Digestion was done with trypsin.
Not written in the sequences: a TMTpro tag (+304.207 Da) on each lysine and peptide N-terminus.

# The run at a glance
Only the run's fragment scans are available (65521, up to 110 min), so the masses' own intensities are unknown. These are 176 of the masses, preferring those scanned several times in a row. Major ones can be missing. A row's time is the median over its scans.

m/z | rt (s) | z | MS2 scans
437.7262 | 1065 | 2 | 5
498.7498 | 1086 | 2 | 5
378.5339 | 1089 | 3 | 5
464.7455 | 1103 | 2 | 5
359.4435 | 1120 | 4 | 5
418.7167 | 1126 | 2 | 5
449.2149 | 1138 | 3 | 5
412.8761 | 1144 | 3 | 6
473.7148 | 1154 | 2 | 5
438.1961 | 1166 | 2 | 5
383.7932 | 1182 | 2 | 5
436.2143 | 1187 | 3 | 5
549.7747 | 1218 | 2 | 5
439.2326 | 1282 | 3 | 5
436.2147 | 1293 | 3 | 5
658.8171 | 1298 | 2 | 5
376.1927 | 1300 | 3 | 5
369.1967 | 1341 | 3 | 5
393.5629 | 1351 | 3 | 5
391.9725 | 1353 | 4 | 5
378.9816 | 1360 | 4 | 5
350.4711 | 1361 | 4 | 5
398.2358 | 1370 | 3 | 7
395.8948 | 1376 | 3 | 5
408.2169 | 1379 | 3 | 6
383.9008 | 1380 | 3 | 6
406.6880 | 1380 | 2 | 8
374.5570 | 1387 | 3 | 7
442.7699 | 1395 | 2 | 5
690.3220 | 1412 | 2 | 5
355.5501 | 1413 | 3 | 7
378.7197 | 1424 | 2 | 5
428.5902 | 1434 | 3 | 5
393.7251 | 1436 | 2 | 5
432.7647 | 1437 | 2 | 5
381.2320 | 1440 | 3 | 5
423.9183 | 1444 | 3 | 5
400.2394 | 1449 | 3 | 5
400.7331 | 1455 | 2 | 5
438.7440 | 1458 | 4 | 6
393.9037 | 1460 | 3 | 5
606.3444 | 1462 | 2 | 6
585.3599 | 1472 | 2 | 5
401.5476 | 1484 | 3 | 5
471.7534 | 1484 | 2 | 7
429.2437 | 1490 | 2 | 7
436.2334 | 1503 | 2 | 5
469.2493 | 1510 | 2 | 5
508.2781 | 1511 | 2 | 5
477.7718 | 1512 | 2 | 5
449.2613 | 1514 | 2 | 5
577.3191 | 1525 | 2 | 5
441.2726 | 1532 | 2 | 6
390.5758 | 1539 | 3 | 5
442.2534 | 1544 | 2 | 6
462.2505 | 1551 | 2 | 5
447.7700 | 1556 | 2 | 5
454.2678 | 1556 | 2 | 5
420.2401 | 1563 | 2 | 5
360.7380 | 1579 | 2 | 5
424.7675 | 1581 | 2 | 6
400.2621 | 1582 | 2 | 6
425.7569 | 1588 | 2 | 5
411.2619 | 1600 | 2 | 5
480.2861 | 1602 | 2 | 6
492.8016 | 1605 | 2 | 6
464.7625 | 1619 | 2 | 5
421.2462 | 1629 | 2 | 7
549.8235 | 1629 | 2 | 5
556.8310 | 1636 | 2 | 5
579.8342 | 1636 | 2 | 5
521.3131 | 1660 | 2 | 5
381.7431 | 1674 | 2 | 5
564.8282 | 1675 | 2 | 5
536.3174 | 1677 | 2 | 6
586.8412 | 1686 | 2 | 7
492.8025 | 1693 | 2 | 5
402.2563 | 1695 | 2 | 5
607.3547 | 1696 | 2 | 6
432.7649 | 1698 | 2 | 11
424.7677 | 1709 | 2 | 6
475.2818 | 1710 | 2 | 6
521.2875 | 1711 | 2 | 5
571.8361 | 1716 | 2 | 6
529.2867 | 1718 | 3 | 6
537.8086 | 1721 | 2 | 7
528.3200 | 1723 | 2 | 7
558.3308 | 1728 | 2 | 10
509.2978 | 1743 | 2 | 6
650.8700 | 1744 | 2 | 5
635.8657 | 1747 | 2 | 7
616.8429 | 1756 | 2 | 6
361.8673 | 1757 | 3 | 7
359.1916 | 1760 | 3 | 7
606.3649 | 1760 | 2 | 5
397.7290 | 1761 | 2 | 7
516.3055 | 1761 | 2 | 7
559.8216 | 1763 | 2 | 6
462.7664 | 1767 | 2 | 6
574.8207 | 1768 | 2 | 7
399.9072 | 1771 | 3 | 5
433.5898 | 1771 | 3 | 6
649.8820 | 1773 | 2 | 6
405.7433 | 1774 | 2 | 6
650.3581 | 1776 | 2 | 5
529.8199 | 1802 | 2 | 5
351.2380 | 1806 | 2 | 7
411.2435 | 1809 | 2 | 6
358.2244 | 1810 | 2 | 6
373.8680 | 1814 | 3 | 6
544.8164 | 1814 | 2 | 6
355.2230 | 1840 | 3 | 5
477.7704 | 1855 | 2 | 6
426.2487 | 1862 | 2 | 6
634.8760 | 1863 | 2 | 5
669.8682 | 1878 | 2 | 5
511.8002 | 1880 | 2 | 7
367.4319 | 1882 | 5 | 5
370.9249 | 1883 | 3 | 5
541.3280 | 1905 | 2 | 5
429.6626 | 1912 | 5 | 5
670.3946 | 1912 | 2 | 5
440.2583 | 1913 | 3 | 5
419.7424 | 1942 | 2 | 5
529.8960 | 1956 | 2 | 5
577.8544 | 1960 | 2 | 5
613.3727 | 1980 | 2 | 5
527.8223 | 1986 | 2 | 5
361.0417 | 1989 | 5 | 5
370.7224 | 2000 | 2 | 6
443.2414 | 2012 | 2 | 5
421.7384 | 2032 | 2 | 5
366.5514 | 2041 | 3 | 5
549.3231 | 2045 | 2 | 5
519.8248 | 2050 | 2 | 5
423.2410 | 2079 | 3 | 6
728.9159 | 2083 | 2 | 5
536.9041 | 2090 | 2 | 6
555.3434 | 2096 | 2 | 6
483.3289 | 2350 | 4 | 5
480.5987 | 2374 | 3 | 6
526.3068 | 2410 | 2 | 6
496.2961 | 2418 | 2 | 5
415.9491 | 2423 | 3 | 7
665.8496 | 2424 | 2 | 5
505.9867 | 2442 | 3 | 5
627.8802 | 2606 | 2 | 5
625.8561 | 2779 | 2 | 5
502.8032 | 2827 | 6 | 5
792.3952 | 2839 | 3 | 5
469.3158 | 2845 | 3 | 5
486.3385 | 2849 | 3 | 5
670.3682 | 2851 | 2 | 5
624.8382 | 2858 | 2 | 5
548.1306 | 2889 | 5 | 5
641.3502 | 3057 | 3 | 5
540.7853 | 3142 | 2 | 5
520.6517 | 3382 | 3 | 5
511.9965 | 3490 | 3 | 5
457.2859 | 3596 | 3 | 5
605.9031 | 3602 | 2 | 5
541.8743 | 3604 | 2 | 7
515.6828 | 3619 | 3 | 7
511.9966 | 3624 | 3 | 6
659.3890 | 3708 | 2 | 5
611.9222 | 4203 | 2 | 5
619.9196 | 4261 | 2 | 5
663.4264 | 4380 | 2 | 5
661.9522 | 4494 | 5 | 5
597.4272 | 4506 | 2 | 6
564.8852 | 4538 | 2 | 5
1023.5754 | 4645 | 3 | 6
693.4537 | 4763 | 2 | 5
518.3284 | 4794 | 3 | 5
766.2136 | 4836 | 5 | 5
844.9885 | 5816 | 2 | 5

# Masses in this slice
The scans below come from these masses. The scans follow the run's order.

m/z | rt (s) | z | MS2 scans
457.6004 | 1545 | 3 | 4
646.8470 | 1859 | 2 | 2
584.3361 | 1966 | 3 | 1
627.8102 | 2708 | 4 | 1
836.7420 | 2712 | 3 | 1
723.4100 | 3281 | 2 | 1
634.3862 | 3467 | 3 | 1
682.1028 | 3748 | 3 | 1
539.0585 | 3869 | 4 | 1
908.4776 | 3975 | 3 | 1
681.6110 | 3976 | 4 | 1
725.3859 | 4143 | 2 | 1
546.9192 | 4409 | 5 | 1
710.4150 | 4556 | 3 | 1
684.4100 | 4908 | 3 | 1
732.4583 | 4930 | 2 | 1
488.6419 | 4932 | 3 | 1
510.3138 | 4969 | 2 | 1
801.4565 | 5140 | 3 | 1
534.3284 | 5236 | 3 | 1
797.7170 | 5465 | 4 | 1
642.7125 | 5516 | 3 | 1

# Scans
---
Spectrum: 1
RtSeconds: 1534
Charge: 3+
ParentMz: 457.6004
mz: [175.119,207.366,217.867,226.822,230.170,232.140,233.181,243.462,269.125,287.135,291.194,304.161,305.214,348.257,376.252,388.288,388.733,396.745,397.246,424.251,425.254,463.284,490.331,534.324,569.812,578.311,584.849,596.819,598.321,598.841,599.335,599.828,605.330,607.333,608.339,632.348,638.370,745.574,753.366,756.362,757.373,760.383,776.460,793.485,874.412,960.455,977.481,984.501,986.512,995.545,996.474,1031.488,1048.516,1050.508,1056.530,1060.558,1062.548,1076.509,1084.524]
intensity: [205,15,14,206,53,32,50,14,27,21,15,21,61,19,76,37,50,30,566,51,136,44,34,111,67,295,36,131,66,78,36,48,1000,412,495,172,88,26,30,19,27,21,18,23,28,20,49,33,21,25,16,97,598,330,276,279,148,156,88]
Peaks accounted for: {"175.119": "y1", "287.135": "y2-NH3", "304.161": "y2", "305.214": "intact tag", "348.257": "a1", "376.252": "b1", "388.733": "y4-NH3++", "397.246": "y4++", "463.284": "b2", "534.324": "b5++", "578.311": "b3", "598.841": "b6++", "776.460": "y4-NH3", "793.485": "y4", "995.545": "y6"}
Ranking: {"ASDGKER": "95%"}

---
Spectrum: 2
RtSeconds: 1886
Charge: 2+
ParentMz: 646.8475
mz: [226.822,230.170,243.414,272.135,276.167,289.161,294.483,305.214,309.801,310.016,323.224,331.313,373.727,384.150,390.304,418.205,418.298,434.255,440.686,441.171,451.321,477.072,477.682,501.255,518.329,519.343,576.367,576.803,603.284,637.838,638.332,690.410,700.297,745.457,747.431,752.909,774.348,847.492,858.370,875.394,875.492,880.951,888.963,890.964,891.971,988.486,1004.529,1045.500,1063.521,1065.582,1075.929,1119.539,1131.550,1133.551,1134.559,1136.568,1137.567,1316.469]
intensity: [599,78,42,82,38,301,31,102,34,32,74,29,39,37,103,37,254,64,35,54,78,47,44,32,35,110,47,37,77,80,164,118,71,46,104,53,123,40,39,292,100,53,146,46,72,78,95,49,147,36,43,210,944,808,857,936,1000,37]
Peaks accounted for: {"272.135": "y2-NH3", "289.161": "y2", "305.214": "intact tag", "390.304": "a1", "418.205": "y3", "418.298": "b1", "519.343": "b2", "576.367": "b3", "603.284": "y5", "637.838": "precursor-H2O++", "638.332": "precursor-NH3++", "690.410": "b4", "700.297": "y6-NH3", "747.431": "b5", "774.348": "y7", "847.492": "a6", "858.370": "y8-NH3", "875.394": "y8", "875.492": "b6", "1004.529": "b7"}
Ranking: {"LTGNGQENR": "99%"}

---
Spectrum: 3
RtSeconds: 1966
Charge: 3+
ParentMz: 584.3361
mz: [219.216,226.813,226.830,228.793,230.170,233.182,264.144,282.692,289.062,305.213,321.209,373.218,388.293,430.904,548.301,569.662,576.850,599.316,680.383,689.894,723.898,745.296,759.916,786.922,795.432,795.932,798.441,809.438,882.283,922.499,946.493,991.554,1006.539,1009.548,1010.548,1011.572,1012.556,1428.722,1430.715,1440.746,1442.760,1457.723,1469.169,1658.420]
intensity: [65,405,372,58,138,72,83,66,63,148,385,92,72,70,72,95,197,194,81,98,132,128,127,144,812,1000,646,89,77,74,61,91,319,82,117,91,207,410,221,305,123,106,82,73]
Peaks accounted for: {"305.213": "intact tag", "373.218": "y3", "576.850": "b5++", "599.316": "y5", "680.383": "y9++", "689.894": "b7++"}
Ranking: {"SEAKQPETPR": "40%"}

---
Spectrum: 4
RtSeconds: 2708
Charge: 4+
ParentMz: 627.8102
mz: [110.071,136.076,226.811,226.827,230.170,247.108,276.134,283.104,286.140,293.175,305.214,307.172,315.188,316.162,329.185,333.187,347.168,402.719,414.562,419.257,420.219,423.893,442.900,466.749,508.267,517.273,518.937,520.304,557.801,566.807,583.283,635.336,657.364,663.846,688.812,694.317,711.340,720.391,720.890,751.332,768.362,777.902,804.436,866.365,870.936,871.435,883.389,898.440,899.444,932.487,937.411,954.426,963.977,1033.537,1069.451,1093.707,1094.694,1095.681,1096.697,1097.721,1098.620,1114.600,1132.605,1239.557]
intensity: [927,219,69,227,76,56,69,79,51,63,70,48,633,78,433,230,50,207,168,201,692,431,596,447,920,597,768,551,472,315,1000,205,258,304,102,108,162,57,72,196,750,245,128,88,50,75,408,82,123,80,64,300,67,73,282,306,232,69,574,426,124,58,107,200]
Peaks accounted for: {"110.071": "Imm-H", "136.076": "Imm-Y", "276.134": "int(FQ)", "286.140": "int(GLD)", "305.214": "intact tag", "316.162": "y3-NH3", "329.185": "b3++", "333.187": "y3", "347.168": "y6-H2O++", "402.719": "b4++", "419.257": "b1", "420.219": "y4", "423.893": "b8+++", "442.900": "b9+++", "466.749": "b5++", "508.267": "b6-H2O++", "517.273": "b6++", "518.937": "b11+++", "520.304": "b2", "557.801": "b7-H2O++", "566.807": "b7++", "583.283": "y5", "635.336": "b8++", "657.364": "b3", "663.846": "b9++", "688.812": "y13++", "694.317": "y6-NH3", "711.340": "y6", "720.391": "b10++", "720.890": "b10++ isotope", "751.332": "y7-NH3", "768.362": "y7", "777.902": "b11++", "804.436": "b4", "866.365": "y8-NH3", "870.936": "b13++", "871.435": "b13++ isotope", "883.389": "y8", "899.444": "b14++", "932.487": "b5", "954.426": "y9", "1033.537": "b6", "1069.451": "y10", "1114.600": "b7-H2O", "1132.605": "b7", "1239.557": "y12"}
Ranking: {"NTHFQTVHGLDADGQYSSAR": "99%"}

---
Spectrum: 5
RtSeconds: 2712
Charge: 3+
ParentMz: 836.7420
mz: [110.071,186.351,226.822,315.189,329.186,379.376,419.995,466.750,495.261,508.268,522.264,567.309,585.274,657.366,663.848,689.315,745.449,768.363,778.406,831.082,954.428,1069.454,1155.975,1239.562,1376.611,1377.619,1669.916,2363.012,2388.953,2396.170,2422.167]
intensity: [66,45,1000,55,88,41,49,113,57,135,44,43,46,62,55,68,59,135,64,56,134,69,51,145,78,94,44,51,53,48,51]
The same neutral mass as scan 4, at another charge and at about the same time. Recurring here: scan 4's b3, b3++, b5++, b9++, y7, y9, y10 and y12.
Peaks accounted for: {"110.071": "Imm-H", "329.186": "b3++", "466.750": "b5++", "508.268": "b6-H2O++", "657.366": "b3", "663.848": "b9++", "768.363": "y7", "954.428": "y9", "1069.454": "y10", "1239.562": "y12", "1376.611": "y13", "1377.619": "y13 isotope"}
Ranking: {"NTHFQTVHGLDADGQYSSAR": "90%"}

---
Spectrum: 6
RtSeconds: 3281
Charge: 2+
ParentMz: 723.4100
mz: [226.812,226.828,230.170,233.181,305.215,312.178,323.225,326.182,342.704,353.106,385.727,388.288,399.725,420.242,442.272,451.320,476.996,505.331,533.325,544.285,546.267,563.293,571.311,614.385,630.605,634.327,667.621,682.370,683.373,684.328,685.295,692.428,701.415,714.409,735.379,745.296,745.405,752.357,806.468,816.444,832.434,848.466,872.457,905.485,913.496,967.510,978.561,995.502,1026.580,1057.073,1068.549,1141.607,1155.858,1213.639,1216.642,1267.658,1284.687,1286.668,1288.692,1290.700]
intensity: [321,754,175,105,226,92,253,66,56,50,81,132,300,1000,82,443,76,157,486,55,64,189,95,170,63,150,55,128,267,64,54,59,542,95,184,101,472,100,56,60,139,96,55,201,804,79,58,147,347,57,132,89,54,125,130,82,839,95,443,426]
Peaks accounted for: {"305.215": "intact tag", "420.242": "b1", "451.320": "y1", "505.331": "a2", "533.325": "b2", "614.385": "y2", "701.415": "y3", "714.409": "precursor-H2O++", "745.405": "b4", "816.444": "y4", "832.434": "b5", "913.496": "y5", "967.510": "a6", "995.502": "b6", "1026.580": "y6"}
Ranking: {"DLPDSYK": "99%"}

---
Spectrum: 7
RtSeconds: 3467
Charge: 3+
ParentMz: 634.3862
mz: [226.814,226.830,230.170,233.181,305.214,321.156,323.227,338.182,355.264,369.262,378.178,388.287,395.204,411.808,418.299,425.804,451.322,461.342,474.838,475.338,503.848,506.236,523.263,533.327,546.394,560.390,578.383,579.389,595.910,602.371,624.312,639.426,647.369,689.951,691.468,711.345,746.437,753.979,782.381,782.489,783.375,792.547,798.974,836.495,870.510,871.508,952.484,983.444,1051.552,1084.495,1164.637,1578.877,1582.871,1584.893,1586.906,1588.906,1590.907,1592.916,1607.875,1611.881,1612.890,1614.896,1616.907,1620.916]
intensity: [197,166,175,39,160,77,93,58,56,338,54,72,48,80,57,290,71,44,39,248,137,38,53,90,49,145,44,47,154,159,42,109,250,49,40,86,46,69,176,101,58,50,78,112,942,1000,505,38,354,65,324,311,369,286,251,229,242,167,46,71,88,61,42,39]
Peaks accounted for: {"305.214": "intact tag", "321.156": "y2-NH3", "338.182": "y2", "369.262": "b1++", "378.178": "y3-NH3", "395.204": "y3", "425.804": "b2++", "475.338": "b3++", "503.848": "b4++", "506.236": "y4-NH3", "523.263": "y4", "560.390": "b5++", "595.910": "b6++", "624.312": "y5", "639.426": "b7++", "689.951": "b8++", "711.345": "y6", "753.979": "b9++", "782.381": "y7", "782.489": "b10++", "952.484": "y9", "1051.552": "y10", "1164.637": "y11"}
Ranking: {"KIVGLASTQGYR": "99%"}

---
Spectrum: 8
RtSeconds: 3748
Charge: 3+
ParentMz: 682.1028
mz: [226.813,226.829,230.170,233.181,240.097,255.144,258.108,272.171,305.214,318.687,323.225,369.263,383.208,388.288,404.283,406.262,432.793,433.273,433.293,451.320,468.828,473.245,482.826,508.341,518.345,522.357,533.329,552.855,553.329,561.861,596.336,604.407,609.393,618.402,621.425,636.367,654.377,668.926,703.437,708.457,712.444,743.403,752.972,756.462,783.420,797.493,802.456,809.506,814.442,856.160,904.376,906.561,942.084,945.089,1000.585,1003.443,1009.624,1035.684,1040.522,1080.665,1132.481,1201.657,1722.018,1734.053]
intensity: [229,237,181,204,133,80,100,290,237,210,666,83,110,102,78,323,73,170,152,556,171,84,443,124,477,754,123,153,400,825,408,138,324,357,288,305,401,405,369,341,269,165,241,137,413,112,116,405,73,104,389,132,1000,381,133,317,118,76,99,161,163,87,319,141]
Peaks accounted for: {"305.214": "intact tag", "369.263": "b1++", "433.293": "b3++", "451.320": "y1", "482.826": "b4++", "518.345": "b5++", "522.357": "y2", "552.855": "b6-H2O++", "561.861": "b6++", "609.393": "b7-H2O++", "618.402": "b7++", "621.425": "y3", "668.926": "b8++", "703.437": "b9-H2O++", "708.457": "y4", "712.444": "b9++", "752.972": "b10-H2O++", "797.493": "b11++", "809.506": "y5", "1009.624": "y7", "1035.684": "b5", "1080.665": "y8"}
Ranking: {"KGAVASLTSVAK": "99%"}

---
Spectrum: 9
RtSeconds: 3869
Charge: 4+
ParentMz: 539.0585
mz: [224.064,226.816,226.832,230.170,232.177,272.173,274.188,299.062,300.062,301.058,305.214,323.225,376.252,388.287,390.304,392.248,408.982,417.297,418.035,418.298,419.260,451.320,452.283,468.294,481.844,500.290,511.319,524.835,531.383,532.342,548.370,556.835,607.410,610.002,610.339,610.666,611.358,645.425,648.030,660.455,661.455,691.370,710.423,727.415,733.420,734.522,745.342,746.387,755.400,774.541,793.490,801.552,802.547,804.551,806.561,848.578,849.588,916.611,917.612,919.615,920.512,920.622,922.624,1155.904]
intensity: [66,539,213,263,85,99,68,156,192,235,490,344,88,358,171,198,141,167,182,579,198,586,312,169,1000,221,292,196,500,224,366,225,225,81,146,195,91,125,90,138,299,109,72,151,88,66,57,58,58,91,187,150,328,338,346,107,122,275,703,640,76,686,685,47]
Peaks accounted for: nothing assigned
Ranking: not identified

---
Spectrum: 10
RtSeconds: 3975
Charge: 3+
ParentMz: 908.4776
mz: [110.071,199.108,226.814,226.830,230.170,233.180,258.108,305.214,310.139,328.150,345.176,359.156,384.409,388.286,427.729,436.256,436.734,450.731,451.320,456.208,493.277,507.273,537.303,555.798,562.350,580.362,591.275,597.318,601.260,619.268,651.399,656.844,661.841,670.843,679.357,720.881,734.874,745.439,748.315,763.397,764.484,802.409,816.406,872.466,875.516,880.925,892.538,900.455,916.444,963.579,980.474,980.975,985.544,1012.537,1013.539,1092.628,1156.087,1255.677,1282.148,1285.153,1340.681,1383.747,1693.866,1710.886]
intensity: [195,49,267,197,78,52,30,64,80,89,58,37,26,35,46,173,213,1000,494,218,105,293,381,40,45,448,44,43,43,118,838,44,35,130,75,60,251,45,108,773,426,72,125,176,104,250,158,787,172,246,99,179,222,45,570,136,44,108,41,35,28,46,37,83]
Peaks accounted for: {"110.071": "Imm-H", "199.108": "int(TP)", "258.108": "int(EQ)", "305.214": "intact tag", "310.139": "int(TPE-H2O)", "328.150": "int(TPE)", "359.156": "int(TEQ)", "436.256": "b1", "450.731": "b5++", "451.320": "y1", "456.208": "int(PTEQ)", "507.273": "b6++", "537.303": "b2", "555.798": "b7++", "562.350": "y2-H2O", "580.362": "y2", "597.318": "b8-H2O++", "619.268": "int(PTEQY)", "651.399": "y3", "661.841": "b9-H2O++", "670.843": "b9++", "734.874": "b10++", "748.315": "int(PTEQYE)", "763.397": "b4", "764.484": "y4", "816.406": "b11++", "872.466": "a5", "875.516": "y5-NH3", "880.925": "b12++", "892.538": "y5", "900.455": "b5", "916.444": "b13++", "963.579": "y6", "980.474": "b14++", "980.975": "b14++ isotope", "985.544": "a6", "1013.539": "b6", "1092.628": "y7", "1255.677": "y8", "1340.681": "b9", "1383.747": "y9", "1693.866": "y12-NH3", "1710.886": "y12"}
Ranking: {"MTPEHLPTEQYEAQLAEK": "99%"}

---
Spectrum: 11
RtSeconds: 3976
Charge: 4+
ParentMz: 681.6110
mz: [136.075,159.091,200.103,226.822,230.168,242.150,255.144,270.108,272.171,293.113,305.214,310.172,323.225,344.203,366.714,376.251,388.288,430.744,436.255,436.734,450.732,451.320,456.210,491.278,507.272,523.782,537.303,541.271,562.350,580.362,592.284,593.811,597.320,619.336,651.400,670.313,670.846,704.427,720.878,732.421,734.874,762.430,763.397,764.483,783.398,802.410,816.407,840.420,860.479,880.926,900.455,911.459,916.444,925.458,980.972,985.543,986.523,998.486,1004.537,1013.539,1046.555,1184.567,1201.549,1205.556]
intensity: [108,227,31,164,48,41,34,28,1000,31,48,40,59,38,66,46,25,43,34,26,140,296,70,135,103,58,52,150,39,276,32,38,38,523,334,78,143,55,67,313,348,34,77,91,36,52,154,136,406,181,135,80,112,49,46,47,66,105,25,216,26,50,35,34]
Same neutral mass as scan 10, in a different charge state and at about the same time. The peaks in common include scan 10's b10++, b11++, b12++, b13++, y1, y2, y3 and y4.
Peaks accounted for: {"136.075": "Imm-Y", "200.103": "int(AQ)", "242.150": "int(QL)", "293.113": "int(YE)", "305.214": "intact tag", "436.255": "b1", "450.732": "b5++", "451.320": "y1", "456.210": "int(PTEQ)", "507.272": "b6++", "537.303": "b2", "562.350": "y2-H2O", "580.362": "y2", "597.320": "b8-H2O++", "619.336": "y8-H2O++", "651.400": "y3", "670.846": "b9++", "734.874": "b10++", "763.397": "b4", "764.483": "y4", "816.407": "b11++", "880.926": "b12++", "900.455": "b5", "916.444": "b13++", "985.543": "a6", "1013.539": "b6"}
Ranking: {"MTPEHLPTEQYEAQLAEK": "99%"}

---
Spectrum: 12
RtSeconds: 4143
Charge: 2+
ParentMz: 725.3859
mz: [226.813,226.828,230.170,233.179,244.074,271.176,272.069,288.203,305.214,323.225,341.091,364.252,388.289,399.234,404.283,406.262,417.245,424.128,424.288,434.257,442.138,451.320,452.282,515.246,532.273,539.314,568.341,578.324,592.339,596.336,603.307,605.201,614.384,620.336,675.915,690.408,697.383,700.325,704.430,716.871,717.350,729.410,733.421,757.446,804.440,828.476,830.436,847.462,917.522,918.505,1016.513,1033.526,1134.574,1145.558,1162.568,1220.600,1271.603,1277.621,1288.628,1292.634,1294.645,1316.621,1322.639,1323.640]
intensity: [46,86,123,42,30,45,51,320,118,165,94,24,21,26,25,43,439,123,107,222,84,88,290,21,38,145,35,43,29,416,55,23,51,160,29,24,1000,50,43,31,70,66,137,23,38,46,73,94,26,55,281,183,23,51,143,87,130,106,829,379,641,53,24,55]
Peaks accounted for: {"271.176": "y2-NH3", "288.203": "y2", "305.214": "intact tag", "399.234": "y3-H2O", "406.262": "a1", "417.245": "y3", "434.257": "b1", "515.246": "y4-NH3", "532.273": "y4", "592.339": "a2", "603.307": "y5", "620.336": "b2", "700.325": "y6-NH3", "716.871": "precursor-NH3++", "717.350": "y6", "733.421": "b3", "830.436": "y7", "847.462": "b4", "918.505": "b5", "1016.513": "y8", "1033.526": "b6", "1134.574": "a7", "1162.568": "b7"}
Ranking: {"EWLNADELR": "99%"}

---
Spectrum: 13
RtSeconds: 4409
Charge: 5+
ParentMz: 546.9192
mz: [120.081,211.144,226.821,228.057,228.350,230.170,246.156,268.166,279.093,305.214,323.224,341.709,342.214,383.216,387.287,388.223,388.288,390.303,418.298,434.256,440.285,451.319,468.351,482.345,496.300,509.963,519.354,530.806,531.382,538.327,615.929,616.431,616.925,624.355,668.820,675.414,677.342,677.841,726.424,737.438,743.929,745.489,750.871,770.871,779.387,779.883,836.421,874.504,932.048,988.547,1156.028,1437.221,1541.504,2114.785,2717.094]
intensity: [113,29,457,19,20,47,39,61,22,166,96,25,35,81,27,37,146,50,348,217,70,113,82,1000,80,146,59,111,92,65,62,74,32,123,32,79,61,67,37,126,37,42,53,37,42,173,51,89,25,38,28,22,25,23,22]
Peaks accounted for: {"120.081": "Imm-F", "211.144": "int(PL)", "246.156": "y2", "268.166": "int(PLG)", "305.214": "intact tag", "383.216": "y3", "390.303": "a1", "418.298": "b1", "482.345": "b3++", "496.300": "y4", "531.382": "b2", "615.929": "b6++", "616.431": "b6++ isotope", "624.355": "y5", "668.820": "y11-NH3++", "677.342": "y11++", "677.841": "y11++ isotope", "737.438": "y6", "750.871": "y12++", "770.871": "y13-NH3++", "779.387": "y13++", "874.504": "y7", "988.547": "y8"}
Ranking: {"LLKPLGFSDYNHLQLHAR": "99%"}

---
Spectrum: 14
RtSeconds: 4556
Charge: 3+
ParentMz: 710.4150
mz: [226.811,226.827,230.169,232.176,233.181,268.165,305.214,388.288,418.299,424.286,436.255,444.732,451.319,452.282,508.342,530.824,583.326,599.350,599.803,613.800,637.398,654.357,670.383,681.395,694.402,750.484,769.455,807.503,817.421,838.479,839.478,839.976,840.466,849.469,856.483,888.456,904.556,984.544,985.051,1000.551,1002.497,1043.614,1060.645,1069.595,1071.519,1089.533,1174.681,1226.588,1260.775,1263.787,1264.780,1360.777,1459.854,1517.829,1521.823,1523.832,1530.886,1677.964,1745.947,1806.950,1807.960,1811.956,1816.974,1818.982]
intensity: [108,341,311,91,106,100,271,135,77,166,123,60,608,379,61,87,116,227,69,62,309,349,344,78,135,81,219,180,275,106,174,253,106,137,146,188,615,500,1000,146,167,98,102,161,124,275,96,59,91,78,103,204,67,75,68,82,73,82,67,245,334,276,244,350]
Peaks accounted for: {"305.214": "intact tag", "424.286": "a1", "451.319": "y1", "452.282": "b1", "530.824": "y6++", "599.350": "b2", "670.383": "b3", "694.402": "y3", "769.455": "b4", "838.479": "b5-H2O", "839.478": "y12++", "839.976": "y12++ isotope", "856.483": "b5", "1043.614": "y6-NH3", "1060.645": "y6", "1069.595": "b7", "1174.681": "y7", "1360.777": "y9", "1459.854": "y10", "1530.886": "y11", "1677.964": "y12"}
Ranking: {"FFAVSVNPIRNEK": "99%"}
Further peaks fit a co-eluting peptide: MFAYANSHPGLWK, 3+, precursor 710.72. Ions: y2 637.398, b3 654.357, y3 750.484, y4 807.503, b4 817.421, b5 888.456, y5 904.556, b6 1002.497, b7 1089.533, b8 1226.588

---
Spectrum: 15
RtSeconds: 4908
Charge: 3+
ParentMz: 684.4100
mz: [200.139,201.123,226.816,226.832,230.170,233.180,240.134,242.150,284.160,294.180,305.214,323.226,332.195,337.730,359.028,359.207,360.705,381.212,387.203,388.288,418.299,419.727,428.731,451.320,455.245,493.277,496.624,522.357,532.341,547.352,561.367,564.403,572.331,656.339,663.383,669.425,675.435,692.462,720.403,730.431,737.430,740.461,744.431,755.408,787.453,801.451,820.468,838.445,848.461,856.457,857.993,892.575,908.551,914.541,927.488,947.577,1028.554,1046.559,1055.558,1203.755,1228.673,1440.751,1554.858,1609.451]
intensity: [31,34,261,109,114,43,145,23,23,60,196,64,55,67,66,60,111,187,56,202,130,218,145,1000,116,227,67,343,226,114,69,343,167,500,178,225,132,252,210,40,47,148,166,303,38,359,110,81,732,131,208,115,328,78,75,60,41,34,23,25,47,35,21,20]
Peaks accounted for: {"305.214": "intact tag", "418.299": "b1", "451.320": "y1", "532.341": "b2", "564.403": "y2", "663.383": "b3", "675.435": "y3-NH3", "692.462": "y3", "720.403": "b4", "820.468": "a5", "848.461": "b5", "892.575": "y5", "1028.554": "b7-H2O", "1046.559": "b7", "1203.755": "y8", "1228.673": "b9-H2O"}
Ranking: {"LNMGQPTLSIQLK": "99%"}

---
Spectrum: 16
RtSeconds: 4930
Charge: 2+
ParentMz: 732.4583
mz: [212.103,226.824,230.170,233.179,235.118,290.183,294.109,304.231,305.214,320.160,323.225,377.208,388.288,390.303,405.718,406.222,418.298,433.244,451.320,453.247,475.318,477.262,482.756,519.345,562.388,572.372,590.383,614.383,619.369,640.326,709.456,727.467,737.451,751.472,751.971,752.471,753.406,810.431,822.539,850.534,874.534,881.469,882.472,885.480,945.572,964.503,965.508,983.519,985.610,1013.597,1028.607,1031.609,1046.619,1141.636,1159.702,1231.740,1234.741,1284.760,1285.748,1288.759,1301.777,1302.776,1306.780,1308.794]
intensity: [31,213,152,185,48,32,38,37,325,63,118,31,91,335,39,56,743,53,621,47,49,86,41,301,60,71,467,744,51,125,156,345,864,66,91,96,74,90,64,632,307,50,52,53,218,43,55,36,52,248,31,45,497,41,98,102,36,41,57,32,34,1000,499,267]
Peaks accounted for: {"305.214": "intact tag", "320.160": "int(TAF)", "390.303": "a1", "418.298": "b1", "433.244": "int(TAFI)", "451.320": "y1", "519.345": "b2", "562.388": "a3", "572.372": "b3-H2O", "590.383": "b3", "614.383": "y2", "709.456": "y3-H2O", "727.467": "y3", "737.451": "b4", "822.539": "a5", "850.534": "b5", "874.534": "y4", "945.572": "y5", "985.610": "a6", "1013.597": "b6", "1028.607": "y6-H2O", "1046.619": "y6"}
Ranking: {"ITAFIYK": "99%"}

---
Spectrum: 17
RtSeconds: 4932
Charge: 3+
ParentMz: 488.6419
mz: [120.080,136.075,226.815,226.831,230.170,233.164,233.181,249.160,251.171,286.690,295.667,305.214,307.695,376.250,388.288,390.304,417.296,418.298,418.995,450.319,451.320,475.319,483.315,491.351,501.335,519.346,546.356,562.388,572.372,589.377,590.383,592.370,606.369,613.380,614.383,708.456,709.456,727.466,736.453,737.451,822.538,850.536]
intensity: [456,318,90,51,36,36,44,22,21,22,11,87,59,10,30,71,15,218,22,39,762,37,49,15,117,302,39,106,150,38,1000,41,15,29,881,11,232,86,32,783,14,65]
The same neutral mass as scan 16, in a different charge state and at about the same time. Recurring here: that scan's b1, b2, b3, b4, b5, y1, y2 and y3.
Peaks accounted for: {"120.080": "Imm-F", "136.075": "Imm-Y", "305.214": "intact tag", "307.695": "y2++", "390.304": "a1", "418.298": "b1", "451.320": "y1", "491.351": "a2", "501.335": "b2-H2O", "519.346": "b2", "562.388": "a3", "572.372": "b3-H2O", "590.383": "b3", "614.383": "y2", "709.456": "y3-H2O", "727.466": "y3", "737.451": "b4", "822.538": "a5", "850.536": "b5"}
Ranking: {"ITAFIYK": "98%"}

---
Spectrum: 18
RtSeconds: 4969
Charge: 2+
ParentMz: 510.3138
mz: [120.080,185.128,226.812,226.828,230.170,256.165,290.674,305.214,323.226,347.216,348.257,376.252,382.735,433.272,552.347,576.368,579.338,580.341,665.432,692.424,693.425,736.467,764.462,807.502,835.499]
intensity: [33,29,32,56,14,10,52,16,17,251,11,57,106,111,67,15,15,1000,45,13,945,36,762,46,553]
Peaks accounted for: nothing assigned
Ranking: unknown

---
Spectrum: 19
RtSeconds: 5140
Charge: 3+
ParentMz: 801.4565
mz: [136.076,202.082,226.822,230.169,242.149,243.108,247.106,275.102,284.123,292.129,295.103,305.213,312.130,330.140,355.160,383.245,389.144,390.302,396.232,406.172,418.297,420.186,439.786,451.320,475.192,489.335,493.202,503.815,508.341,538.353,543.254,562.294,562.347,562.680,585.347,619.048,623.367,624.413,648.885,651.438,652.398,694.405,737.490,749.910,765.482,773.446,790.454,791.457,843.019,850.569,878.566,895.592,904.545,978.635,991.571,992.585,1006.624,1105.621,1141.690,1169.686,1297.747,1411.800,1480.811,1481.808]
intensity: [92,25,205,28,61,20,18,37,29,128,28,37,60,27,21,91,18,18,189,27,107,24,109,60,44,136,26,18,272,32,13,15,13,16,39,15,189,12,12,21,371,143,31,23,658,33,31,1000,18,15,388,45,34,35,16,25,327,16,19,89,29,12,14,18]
Peaks accounted for: {"136.076": "Imm-Y", "202.082": "int(NS)", "242.149": "int(LQ)", "243.108": "int(QN)", "284.123": "int(PAD)", "292.129": "int(QY)", "305.213": "intact tag", "312.130": "int(QNS-H2O)", "330.140": "int(QNS)", "390.302": "a1", "396.232": "y5++", "406.172": "int(YQN)", "418.297": "b1", "420.186": "int(QYQ)", "451.320": "y1", "489.335": "b2", "493.202": "int(YQNS)", "508.341": "y2", "623.367": "y3", "652.398": "b3", "694.405": "y4", "737.490": "a4", "765.482": "b4", "773.446": "y5-H2O", "791.457": "y5", "850.569": "a5", "878.566": "b5", "904.545": "y6", "978.635": "a6", "991.571": "y7", "1006.624": "b6", "1105.621": "y8", "1141.690": "a7", "1169.686": "b7", "1297.747": "b8", "1411.800": "b9", "1480.811": "b10-H2O", "1481.808": "b10-H2O isotope"}
Ranking: {"LAYLLQYQNSIPADGK": "99%"}

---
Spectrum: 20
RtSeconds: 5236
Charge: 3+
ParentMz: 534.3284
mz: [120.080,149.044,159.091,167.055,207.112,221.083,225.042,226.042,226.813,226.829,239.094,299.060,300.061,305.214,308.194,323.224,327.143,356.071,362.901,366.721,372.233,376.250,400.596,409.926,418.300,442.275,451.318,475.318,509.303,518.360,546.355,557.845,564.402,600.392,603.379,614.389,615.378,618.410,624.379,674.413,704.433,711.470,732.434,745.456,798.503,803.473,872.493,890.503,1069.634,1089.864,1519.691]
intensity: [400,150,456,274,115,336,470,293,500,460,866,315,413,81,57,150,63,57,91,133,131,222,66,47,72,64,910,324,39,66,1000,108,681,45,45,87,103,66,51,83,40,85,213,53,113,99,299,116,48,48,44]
Peaks accounted for: {"120.080": "Imm-F", "159.091": "Imm-W", "305.214": "intact tag", "376.250": "b1", "451.318": "y1", "475.318": "b2", "518.360": "a3", "546.355": "b3", "564.402": "y2", "711.470": "y3", "732.434": "b4", "798.503": "y4", "803.473": "b5", "872.493": "b6-H2O", "890.503": "b6"}
Ranking: {"AVAWASFLK": "99%"}

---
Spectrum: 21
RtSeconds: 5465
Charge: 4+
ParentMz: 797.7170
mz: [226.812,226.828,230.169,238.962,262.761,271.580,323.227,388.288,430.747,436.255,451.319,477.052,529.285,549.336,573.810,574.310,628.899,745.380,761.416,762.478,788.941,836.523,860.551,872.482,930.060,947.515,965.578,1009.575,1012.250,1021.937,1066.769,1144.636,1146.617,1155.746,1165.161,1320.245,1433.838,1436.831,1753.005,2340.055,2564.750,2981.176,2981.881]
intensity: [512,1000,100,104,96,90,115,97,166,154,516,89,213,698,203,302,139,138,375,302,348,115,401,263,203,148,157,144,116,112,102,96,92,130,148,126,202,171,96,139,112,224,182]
Peaks accounted for: {"436.255": "b1", "451.319": "y1", "549.336": "b2", "761.416": "b4", "836.523": "y9++", "860.551": "y5", "947.515": "b6", "1146.617": "b8", "1320.245": "y18++"}
Ranking: {"MIPDVSQALAWLEKHPQALK": "90%"}

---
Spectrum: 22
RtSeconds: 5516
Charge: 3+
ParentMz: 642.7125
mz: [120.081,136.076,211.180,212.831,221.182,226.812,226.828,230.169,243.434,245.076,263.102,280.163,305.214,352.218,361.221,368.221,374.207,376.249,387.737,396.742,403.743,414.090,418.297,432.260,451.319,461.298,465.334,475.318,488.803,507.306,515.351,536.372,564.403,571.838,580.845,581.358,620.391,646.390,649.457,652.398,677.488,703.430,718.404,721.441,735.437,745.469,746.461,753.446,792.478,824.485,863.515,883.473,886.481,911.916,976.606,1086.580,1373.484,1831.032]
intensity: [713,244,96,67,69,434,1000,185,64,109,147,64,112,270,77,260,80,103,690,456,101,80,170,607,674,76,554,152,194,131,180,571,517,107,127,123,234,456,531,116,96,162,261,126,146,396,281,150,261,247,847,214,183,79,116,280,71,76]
Peaks accounted for: {"120.081": "Imm-F", "136.076": "Imm-Y", "305.214": "intact tag", "418.297": "b1", "451.319": "y1", "564.403": "y2", "581.358": "b2", "652.398": "b3", "677.488": "y3", "735.437": "b4-H2O", "753.446": "b4", "824.485": "b5", "1086.580": "b7"}
Ranking: {"LYATAFDYLLK": "99%"}

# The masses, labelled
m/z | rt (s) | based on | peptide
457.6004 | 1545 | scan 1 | ASDGKER
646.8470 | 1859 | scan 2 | LTGNGQENR
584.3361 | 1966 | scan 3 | SEAKQPETPR (only a guess)
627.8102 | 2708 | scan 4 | NTHFQTVHGLDADGQYSSAR
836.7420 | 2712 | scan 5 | NTHFQTVHGLDADGQYSSAR
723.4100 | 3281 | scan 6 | DLPDSYK
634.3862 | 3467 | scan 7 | KIVGLASTQGYR
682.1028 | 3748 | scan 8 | KGAVASLTSVAK
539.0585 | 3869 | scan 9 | unlabelled
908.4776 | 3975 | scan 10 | MTPEHLPTEQYEAQLAEK
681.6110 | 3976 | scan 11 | MTPEHLPTEQYEAQLAEK
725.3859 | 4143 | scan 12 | EWLNADELR
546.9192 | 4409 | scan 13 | LLKPLGFSDYNHLQLHAR
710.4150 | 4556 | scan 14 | FFAVSVNPIRNEK
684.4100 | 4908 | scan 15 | LNMGQPTLSIQLK
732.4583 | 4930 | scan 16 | ITAFIYK
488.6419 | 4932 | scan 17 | ITAFIYK
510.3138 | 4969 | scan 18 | unlabelled
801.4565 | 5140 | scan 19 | LAYLLQYQNSIPADGK
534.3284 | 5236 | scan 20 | AVAWASFLK
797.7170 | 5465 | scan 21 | MIPDVSQALAWLEKHPQALK
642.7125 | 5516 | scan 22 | LYATAFDYLLK